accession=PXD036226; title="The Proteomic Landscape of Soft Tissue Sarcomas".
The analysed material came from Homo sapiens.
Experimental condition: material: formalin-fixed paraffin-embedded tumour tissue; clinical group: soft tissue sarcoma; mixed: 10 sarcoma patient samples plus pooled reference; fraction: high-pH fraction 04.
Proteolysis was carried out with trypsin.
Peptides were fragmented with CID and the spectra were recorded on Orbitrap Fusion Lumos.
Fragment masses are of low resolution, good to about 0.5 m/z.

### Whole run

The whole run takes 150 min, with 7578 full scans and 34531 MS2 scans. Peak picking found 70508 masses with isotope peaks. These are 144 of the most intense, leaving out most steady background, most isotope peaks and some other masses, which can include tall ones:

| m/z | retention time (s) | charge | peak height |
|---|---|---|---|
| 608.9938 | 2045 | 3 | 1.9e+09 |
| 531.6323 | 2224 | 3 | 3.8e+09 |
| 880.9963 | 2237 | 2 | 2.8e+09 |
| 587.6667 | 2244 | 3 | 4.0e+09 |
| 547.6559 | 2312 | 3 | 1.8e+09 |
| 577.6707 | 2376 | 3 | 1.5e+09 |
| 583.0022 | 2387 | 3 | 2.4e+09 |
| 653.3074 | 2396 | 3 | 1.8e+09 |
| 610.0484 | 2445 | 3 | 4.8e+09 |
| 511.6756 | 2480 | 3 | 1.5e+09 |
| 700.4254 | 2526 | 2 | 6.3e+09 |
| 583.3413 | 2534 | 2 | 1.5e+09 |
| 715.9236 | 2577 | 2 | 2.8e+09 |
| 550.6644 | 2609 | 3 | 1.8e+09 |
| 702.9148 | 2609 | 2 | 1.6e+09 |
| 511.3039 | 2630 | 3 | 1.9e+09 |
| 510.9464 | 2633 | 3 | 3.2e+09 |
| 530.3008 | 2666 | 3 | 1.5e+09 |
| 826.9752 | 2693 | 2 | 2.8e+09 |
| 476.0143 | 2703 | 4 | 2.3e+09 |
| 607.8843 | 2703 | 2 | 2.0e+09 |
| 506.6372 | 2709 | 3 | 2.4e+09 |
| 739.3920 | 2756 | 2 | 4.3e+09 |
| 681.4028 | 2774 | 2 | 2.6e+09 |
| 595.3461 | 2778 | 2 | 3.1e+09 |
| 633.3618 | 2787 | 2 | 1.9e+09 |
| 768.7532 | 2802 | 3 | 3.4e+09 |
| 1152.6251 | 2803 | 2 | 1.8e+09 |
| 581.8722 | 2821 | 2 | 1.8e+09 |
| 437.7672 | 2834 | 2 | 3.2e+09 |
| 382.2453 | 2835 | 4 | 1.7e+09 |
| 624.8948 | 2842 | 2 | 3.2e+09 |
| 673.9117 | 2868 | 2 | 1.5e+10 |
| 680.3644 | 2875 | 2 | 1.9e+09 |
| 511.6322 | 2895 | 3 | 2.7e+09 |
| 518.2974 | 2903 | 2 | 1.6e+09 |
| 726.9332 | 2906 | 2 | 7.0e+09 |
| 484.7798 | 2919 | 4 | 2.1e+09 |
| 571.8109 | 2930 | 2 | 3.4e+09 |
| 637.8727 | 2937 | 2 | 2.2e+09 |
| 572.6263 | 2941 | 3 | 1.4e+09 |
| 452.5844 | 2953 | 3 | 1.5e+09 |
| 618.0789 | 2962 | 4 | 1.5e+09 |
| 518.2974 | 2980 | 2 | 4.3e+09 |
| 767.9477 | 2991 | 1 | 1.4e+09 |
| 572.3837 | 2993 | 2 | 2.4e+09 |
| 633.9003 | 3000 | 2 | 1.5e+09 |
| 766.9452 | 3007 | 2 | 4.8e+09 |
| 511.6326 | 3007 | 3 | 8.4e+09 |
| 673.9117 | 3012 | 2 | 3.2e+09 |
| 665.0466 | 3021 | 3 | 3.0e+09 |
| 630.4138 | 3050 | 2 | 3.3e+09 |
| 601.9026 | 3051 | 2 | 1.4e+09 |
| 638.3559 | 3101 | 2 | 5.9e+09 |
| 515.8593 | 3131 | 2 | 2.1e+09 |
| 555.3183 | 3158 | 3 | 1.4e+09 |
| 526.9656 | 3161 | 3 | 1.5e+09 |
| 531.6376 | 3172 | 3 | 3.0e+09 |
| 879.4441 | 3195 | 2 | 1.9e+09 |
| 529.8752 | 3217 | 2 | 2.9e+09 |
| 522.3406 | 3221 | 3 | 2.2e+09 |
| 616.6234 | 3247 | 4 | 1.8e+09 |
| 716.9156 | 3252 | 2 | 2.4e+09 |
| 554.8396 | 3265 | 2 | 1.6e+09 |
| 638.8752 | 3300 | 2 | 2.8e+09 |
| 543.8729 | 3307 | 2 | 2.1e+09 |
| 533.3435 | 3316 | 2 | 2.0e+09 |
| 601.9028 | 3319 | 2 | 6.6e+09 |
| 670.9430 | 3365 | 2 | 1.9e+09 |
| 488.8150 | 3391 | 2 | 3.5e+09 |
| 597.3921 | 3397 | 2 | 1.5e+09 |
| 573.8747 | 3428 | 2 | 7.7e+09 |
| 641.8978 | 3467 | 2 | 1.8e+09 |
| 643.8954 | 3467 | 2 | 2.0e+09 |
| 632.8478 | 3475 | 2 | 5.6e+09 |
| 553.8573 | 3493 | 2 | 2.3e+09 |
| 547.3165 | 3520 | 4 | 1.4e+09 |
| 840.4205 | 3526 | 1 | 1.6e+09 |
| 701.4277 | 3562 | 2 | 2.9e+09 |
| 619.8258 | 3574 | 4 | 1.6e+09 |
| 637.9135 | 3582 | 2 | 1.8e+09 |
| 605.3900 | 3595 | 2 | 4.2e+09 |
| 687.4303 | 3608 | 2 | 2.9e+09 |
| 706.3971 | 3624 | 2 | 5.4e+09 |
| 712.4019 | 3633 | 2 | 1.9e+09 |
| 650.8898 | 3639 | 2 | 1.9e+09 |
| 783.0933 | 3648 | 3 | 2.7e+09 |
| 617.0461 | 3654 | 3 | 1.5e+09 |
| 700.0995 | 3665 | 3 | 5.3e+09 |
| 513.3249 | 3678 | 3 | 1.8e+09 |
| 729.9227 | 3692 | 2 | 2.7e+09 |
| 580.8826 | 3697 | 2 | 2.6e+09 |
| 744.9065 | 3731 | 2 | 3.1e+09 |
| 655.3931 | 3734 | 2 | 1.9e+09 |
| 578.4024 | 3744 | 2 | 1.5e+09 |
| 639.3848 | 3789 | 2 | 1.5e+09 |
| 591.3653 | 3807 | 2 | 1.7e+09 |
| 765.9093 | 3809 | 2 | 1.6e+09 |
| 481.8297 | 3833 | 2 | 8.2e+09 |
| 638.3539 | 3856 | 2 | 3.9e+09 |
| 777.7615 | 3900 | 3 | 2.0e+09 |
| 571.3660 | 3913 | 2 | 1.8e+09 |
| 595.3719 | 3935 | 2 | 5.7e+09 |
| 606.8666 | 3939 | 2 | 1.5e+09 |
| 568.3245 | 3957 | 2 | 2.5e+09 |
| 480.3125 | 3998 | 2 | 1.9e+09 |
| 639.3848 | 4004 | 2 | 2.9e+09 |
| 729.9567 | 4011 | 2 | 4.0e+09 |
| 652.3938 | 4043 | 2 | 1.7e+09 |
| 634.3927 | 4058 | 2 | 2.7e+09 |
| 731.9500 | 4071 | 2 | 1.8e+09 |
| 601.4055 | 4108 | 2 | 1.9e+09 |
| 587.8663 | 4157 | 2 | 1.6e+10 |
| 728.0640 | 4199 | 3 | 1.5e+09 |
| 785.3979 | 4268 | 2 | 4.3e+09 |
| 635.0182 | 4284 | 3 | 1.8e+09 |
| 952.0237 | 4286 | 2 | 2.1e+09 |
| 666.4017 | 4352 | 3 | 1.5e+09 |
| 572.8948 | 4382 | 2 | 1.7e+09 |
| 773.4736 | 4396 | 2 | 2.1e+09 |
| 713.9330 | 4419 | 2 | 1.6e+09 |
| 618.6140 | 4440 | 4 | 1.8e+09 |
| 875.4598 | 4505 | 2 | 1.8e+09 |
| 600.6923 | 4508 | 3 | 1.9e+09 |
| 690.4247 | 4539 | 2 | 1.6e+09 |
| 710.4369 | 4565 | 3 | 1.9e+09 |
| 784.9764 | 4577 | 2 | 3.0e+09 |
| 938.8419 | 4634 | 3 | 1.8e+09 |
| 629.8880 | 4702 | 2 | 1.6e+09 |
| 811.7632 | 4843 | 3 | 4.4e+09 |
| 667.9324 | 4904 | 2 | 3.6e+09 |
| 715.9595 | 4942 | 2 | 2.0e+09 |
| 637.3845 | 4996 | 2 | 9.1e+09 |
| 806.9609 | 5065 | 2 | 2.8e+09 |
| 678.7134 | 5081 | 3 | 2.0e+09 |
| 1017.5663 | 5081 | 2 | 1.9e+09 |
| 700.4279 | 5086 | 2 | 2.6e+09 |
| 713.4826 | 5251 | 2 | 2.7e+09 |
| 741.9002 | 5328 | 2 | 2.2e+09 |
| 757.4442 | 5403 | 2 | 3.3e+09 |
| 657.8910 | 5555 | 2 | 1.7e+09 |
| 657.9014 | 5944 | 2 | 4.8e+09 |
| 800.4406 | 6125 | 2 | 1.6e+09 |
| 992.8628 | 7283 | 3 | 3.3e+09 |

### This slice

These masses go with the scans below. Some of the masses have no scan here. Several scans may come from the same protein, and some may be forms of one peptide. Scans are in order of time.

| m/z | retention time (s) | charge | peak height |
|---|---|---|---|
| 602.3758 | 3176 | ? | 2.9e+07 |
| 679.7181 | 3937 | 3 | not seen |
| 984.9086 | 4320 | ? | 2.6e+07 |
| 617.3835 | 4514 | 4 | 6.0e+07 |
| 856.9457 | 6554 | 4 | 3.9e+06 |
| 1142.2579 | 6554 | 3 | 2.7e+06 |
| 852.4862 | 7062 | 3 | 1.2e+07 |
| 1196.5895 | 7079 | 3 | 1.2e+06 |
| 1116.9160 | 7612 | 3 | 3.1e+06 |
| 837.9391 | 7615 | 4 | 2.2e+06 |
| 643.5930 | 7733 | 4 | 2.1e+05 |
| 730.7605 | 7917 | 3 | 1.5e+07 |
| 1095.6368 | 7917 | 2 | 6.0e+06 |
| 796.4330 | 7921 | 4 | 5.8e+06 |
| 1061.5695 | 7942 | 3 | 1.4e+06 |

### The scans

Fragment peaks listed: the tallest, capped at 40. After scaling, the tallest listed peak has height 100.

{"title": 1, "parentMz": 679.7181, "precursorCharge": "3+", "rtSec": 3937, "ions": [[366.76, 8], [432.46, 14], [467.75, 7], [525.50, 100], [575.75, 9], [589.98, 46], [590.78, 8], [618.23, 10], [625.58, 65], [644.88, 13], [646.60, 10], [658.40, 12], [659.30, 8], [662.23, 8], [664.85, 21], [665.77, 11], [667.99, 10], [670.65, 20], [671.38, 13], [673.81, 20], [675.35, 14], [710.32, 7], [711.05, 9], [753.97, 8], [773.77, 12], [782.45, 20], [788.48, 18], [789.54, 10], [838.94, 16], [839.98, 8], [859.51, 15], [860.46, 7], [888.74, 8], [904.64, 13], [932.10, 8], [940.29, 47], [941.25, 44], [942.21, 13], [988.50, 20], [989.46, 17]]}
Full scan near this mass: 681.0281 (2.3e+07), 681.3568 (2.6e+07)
Peak annotations: -
Best hit: unknown

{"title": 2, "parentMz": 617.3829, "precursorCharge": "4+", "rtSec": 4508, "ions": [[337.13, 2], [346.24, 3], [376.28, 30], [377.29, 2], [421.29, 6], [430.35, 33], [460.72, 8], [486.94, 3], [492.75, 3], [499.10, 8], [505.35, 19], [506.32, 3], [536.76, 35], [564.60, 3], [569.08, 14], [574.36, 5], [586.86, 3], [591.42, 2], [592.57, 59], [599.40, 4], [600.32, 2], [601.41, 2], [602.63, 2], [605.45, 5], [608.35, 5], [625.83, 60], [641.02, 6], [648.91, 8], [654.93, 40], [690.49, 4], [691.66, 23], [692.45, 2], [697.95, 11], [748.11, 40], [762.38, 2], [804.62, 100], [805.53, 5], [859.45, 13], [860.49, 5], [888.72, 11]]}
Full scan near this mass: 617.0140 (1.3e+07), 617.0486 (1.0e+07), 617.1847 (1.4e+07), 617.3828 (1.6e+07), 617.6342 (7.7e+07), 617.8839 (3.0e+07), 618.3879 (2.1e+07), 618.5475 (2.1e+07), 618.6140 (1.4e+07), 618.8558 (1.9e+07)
Peak annotations: -
Best hit: none found

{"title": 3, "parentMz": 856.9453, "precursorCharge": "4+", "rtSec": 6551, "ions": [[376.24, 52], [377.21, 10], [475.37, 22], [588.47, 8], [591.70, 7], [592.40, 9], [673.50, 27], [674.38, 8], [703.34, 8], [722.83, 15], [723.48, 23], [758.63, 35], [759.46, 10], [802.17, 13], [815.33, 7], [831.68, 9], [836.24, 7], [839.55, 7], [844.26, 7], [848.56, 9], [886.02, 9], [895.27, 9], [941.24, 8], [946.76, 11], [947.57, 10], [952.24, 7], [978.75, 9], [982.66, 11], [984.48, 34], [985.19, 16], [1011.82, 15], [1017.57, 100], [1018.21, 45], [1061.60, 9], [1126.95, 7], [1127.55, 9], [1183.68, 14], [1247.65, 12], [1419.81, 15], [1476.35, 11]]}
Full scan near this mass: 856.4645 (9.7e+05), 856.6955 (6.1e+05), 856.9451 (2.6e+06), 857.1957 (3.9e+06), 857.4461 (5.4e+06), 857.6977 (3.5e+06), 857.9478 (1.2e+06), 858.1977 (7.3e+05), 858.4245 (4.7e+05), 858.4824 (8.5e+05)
Peak annotations: 1017.57 = b16++; 376.24 = y1; 758.63 = b12++; 673.50 = b10++; 475.37 = y2; 722.83 = b11++; 802.17 = b13++; 377.21 = y1 M+1; 831.68 = y5; 895.27 = b14++; 886.02 = b14-H2O++; 703.34 = y4; 588.47 = y3; 1126.95 = b18++; 952.24 = b15++; 591.70 = b9++
Best hit: [TMT6plex]-DHSVAESLNYVASWNMSMLQTQDLVK[TMT6plex]
Confidence in the match: 0.99

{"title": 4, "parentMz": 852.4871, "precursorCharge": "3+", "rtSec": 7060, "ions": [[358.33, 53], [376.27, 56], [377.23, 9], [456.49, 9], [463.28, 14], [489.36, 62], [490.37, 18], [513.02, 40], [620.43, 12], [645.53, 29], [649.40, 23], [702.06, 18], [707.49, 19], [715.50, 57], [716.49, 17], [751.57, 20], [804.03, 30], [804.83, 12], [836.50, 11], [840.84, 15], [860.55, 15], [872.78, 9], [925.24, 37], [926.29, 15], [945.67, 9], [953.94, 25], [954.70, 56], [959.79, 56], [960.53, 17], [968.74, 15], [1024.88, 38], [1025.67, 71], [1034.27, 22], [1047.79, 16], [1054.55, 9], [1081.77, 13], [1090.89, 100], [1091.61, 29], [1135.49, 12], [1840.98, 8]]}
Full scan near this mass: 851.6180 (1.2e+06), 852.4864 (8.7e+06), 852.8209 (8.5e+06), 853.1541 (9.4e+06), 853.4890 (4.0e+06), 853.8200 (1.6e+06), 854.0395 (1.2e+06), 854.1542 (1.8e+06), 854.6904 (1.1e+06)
Peak annotations: 1090.89 = b16++; 489.36 = y2; 715.50 = b3; 959.79 = b14-H2O++; 376.27 = y1; 513.02 = b6++; 1024.88 = b6 or b15-H2O++; 925.24 = b13++; 804.03 = b11++; 1034.27 = b15++; 707.49 = y4; 490.37 = y2 M+1; 716.49 = b3 M+1; 968.74 = b14++; 860.55 = b12++; 1081.77 = b16-H2O++; 620.43 = y3; 836.50 = y5; 456.49 = b5++; 872.78 = y13++; 377.23 = y1 M+1; 1840.98 = y14
Best hit: [TMT6plex]-AGK[TMT6plex]PVIC[Trioxidation]ATQMLESMIK[TMT6plex]
Confidence in the match: 0.80
Lower-ranked matches: something unlisted (0.20)

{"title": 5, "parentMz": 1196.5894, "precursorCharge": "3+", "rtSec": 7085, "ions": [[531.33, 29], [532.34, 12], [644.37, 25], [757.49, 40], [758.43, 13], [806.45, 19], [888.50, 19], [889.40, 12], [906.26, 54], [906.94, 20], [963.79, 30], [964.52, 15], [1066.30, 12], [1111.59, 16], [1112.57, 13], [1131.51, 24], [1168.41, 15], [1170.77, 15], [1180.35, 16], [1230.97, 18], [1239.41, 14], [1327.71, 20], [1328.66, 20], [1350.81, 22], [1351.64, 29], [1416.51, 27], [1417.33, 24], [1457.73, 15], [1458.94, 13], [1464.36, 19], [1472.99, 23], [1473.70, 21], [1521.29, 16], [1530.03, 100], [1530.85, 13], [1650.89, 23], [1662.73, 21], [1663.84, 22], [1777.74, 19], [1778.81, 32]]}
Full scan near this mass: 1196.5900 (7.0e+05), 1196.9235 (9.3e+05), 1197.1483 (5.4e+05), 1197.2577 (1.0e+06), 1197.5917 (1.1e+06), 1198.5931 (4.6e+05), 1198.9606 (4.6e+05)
Peak annotations: 906.26 = y15++; 757.49 = y6; 963.79 = y16++; 531.33 = y4; 1416.51 = b23++; 644.37 = y5; 1131.51 = y19++; 1472.99 = b24++; 1350.81 = b22++; 1663.84 = b13 M+1; 1662.73 = b13; 1327.71 = b10; 1328.66 = b10 M+1; 888.50 = y7; 806.45 = b5; 1777.74 = b14; 1111.59 = b8; 1170.77 = b19-H2O++; 1457.73 = y12; 1239.41 = y21++; 1112.57 = b8 M+1; 758.43 = y6 M+1; 532.34 = y4 M+1; 1066.30 = b17++
Best hit: [TMT6plex]-QTFSISSMSEN[Deamidated]GYDPQQNLNDLMLLQLDR
Confidence in the match: 0.65
Lower-ranked matches: something unlisted (0.35)

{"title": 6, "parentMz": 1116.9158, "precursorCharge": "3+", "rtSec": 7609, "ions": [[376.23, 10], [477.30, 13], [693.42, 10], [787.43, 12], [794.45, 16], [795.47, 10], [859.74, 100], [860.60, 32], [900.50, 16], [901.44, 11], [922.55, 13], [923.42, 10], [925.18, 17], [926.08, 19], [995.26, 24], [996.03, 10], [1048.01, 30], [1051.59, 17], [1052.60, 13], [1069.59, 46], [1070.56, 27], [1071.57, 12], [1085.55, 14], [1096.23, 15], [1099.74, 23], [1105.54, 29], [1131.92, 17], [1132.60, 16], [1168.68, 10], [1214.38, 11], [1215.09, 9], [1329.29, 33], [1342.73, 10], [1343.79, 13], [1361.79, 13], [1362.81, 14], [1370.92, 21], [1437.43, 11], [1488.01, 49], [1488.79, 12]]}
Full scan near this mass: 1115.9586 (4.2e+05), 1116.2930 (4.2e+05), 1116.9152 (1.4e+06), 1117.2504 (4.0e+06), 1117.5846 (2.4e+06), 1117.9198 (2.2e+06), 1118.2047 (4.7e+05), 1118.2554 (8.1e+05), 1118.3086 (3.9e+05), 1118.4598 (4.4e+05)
Peak annotations: 859.74 = b13++; 1069.59 = y7; 1048.01 = b17++; 1070.56 = y7 M+1; 925.18 = b14++; 794.45 = y5; 900.50 = b6; 1132.60 = y18++; 1085.55 = b8; 922.55 = y6; 1361.79 = b10; 477.30 = y2; 1343.79 = b10-H2O; 787.43 = b5; 901.44 = b6 M+1; 1214.38 = b20++; 376.23 = y1; 1342.73 = y10; 1168.68 = y8; 693.42 = y4; 923.42 = y6 M+1; 795.47 = y5 M+1
Best hit: [TMT6plex]-SENQVLGQYIENLMSASSVFQTTDTK[TMT6plex]
Confidence in the match: 0.90

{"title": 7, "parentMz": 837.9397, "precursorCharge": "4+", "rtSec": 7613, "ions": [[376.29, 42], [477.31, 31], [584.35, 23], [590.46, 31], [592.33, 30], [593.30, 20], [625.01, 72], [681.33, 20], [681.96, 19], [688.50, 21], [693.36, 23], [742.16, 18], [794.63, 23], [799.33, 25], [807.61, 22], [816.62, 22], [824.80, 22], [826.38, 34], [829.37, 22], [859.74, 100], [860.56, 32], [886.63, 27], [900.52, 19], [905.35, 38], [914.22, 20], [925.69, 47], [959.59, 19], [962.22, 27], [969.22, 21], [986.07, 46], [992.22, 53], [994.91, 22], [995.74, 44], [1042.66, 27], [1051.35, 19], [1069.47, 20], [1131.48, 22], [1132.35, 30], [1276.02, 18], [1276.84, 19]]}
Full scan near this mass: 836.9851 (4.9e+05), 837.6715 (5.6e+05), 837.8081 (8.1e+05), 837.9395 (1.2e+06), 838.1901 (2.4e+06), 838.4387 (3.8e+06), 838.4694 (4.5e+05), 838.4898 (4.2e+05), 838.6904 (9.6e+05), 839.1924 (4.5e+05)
The same neutral mass as scan 6, in a different charge state and at about the same time. Recurring here: that scan's b6, b13++, y1, y2, y4, y7 and y18++.
Peak annotations: 859.74 = b13++; 625.01 = b9++; 376.29 = y1; 477.31 = y2; 1132.35 = y18++; 592.33 = y3; 693.36 = y4; 994.91 = y16++ or b16-H2O++; 807.61 = y13-H2O++; 1131.48 = b19-H2O++; 816.62 = y13++; 1069.47 = y7; 681.33 = b10++; 900.52 = b6; 1051.35 = y17++; 959.59 = b15-H2O++
Best hit: [TMT6plex]-SENQVLGQYIENLMSASSVFQTTDTK[TMT6plex]
Confidence in the match: 0.99

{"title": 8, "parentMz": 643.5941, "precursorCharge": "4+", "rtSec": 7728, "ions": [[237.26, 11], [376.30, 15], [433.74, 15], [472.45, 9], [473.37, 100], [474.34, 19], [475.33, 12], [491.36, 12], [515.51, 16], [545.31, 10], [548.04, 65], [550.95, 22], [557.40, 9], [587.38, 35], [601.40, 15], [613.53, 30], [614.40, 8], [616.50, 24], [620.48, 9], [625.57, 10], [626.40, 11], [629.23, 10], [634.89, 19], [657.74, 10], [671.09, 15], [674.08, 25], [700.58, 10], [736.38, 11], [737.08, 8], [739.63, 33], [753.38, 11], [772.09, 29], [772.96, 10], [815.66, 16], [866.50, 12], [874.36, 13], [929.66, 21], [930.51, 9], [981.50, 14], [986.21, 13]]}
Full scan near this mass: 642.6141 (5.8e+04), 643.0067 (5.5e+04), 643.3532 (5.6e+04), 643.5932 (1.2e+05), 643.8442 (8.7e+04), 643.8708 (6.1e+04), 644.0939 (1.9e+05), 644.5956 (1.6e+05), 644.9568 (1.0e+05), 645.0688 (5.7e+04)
Peak annotations: 473.37 = y2; 548.04 = b8++; 739.63 = y11++; 613.53 = b9++; 772.09 = b12++; 674.08 = y10++; 616.50 = y9++; 550.95 = y8++; 929.66 = b15++ or y15-H2O++; 474.34 = y2 M+1; 815.66 = b13++; 515.51 = y7++; 376.30 = y1; 601.40 = y3; 671.09 = b10++; 981.50 = b7; 986.21 = b16++; 866.50 = b6; 237.26 = y2++; 753.38 = b5; 736.38 = b11++
Best hit: [TMT6plex]-M[Oxidation]FTAGIDLMDMASDILQPK[TMT6plex]
Confidence in the match: 0.99

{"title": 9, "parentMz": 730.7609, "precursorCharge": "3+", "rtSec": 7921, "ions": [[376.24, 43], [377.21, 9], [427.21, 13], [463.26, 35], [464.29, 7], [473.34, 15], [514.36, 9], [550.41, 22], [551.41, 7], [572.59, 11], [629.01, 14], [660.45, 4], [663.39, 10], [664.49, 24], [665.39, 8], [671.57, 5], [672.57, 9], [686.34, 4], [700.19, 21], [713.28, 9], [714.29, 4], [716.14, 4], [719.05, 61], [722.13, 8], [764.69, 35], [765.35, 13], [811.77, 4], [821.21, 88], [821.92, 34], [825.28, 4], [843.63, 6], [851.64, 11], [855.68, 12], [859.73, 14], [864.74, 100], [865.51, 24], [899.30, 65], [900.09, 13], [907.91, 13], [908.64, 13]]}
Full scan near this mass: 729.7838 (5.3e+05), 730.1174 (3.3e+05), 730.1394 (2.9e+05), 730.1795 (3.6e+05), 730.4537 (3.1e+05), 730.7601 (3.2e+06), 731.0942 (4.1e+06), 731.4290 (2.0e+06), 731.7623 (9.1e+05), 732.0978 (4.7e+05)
Peak annotations: 864.74 = b15++; 821.21 = b14++; 899.30 = b16-H2O++; 376.24 = y1; 463.26 = y2; 764.69 = b13++; 664.49 = b11++; 550.41 = y3; 700.19 = b12++; 629.01 = b10++; 855.68 = b15-H2O++; 572.59 = b9++; 663.39 = y4; 377.21 = y1 M+1; 464.29 = y2 M+1; 551.41 = y3 M+1
Best hit: [TMT6plex]-EVMLDAALALAAEISSK[TMT6plex]
Confidence in the match: 0.90

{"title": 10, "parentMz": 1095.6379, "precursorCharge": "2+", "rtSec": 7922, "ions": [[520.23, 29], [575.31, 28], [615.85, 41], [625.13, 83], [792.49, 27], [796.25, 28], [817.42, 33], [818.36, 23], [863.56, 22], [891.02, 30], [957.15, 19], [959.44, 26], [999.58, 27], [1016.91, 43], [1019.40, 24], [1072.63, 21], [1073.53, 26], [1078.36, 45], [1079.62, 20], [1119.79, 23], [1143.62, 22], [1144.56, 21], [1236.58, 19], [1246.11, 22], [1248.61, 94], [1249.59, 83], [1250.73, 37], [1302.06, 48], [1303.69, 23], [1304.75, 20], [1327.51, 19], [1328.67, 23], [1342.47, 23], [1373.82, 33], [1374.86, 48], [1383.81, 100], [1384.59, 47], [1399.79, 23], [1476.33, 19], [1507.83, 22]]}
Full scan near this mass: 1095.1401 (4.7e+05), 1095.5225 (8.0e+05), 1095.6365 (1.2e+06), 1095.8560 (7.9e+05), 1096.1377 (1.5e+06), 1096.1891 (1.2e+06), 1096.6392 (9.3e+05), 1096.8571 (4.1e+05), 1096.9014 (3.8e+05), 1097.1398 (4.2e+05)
Peak annotations: 817.42 = b5; 1373.82 = y12; 792.49 = y5; 959.44 = b7; 1143.62 = b9; 863.56 = y6; 1072.63 = b8; 1327.51 = b11
Best hit: [TMT6plex]-EVMLDAALALAAEISSK[TMT6plex]
Confidence in the match: 0.90

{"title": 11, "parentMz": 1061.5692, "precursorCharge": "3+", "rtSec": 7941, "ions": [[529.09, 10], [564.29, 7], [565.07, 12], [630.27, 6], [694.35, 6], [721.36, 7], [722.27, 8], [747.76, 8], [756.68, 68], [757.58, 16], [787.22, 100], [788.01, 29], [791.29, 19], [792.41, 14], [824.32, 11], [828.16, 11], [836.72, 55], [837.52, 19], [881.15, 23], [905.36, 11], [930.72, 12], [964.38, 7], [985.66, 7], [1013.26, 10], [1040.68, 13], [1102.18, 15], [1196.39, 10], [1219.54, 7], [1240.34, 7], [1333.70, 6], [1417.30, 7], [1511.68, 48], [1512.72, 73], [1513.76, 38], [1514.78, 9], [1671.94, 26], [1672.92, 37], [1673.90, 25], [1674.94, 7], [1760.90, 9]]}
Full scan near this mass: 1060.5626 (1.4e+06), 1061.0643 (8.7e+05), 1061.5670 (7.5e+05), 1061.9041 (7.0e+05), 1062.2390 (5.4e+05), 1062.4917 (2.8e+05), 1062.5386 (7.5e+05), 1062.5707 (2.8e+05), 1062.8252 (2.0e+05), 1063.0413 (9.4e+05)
Peak annotations: 787.22 = b13++; 756.68 = y13++; 836.72 = b14++; 1511.68 = y13; 1671.94 = b14; 791.29 = y6; 565.07 = y4; 905.36 = y7; 1196.39 = b21++ or y22-H2O++; 985.66 = b7; 564.29 = b9++; 694.35 = y5
Best hit: [TMT6plex]-EAIETIVAAMSNLVPPVELANPEN[Deamidated]QFR
Confidence in the match: 0.35
Lower-ranked matches: [TMT6plex]-EAIETIVAAMSNLVPPVELANPENQ[Deamidated]FR (0.20); something unlisted (0.45)

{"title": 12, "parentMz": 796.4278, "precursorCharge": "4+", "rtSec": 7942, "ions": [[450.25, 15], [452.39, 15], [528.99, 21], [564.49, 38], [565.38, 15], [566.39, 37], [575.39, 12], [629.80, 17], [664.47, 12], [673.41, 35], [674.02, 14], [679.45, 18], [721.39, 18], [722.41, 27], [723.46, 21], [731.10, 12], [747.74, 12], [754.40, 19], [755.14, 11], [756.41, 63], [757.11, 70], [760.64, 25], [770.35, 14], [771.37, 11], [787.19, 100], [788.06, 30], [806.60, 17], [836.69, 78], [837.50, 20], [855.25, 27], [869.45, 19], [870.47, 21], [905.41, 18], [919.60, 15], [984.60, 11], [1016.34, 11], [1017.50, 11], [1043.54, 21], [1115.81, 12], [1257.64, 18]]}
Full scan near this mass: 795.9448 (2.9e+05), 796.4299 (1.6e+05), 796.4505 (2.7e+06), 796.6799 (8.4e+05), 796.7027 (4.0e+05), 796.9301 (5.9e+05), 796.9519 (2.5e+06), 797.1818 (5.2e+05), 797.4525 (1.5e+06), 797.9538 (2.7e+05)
Peak annotations: 787.19 = b13++; 836.69 = b14++; 756.41 = y13++; 564.49 = b9++; 673.41 = b11++; 905.41 = y7; 450.25 = y3; 919.60 = y16++
Best hit: [TMT6plex]-EAIETIVAAMSNLVPPVELANPEN[Deamidated]QFR
Confidence in the match: 0.50
Lower-ranked matches: something unlisted (0.50)

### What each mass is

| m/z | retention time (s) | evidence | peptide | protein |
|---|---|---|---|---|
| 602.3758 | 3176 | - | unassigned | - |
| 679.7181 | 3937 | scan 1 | unassigned | - |
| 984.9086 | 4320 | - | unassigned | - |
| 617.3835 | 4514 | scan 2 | unassigned | - |
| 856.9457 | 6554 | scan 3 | [TMT6plex]-DHSVAESLNYVASWNMSMLQTQDLVK[TMT6plex] | ECH1 |
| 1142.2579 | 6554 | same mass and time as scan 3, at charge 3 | [TMT6plex]-DHSVAESLNYVASWNMSMLQTQDLVK[TMT6plex] | ECH1 |
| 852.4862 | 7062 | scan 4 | [TMT6plex]-AGK[TMT6plex]PVIC[Trioxidation]ATQMLESMIK[TMT6plex] (uncertain) | PKM, if the peptide is right |
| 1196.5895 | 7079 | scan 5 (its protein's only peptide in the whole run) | [TMT6plex]-QTFSISSMSEN[Deamidated]GYDPQQNLNDLMLLQLDR (uncertain) | AZU1, if the peptide is right (rests on one peptide) |
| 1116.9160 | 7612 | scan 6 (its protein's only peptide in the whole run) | [TMT6plex]-SENQVLGQYIENLMSASSVFQTTDTK[TMT6plex] | SCOC (rests on one peptide) |
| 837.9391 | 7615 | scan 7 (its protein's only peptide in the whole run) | [TMT6plex]-SENQVLGQYIENLMSASSVFQTTDTK[TMT6plex] | SCOC (rests on one peptide) |
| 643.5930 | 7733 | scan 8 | [TMT6plex]-M[Oxidation]FTAGIDLMDMASDILQPK[TMT6plex] | ECH1 |
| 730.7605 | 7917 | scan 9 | [TMT6plex]-EVMLDAALALAAEISSK[TMT6plex] | ECH1 |
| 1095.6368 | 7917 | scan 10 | [TMT6plex]-EVMLDAALALAAEISSK[TMT6plex] | ECH1 |
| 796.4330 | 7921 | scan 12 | [TMT6plex]-EAIETIVAAMSNLVPPVELANPEN[Deamidated]QFR (uncertain) | GNAS, if the peptide is right |
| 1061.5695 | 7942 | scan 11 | [TMT6plex]-EAIETIVAAMSNLVPPVELANPEN[Deamidated]QFR (only a guess) | GNAS, if the peptide is right |

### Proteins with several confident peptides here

- Scans 3, 8, 9 and 10: 3 peptides of Delta(3,5)-Delta(2,4)-dienoyl-CoA isomerase, mitochondrial (ECH1, Q13011). These scans cover residues 113-131, 251-267 and 284-309 of its 328 residues.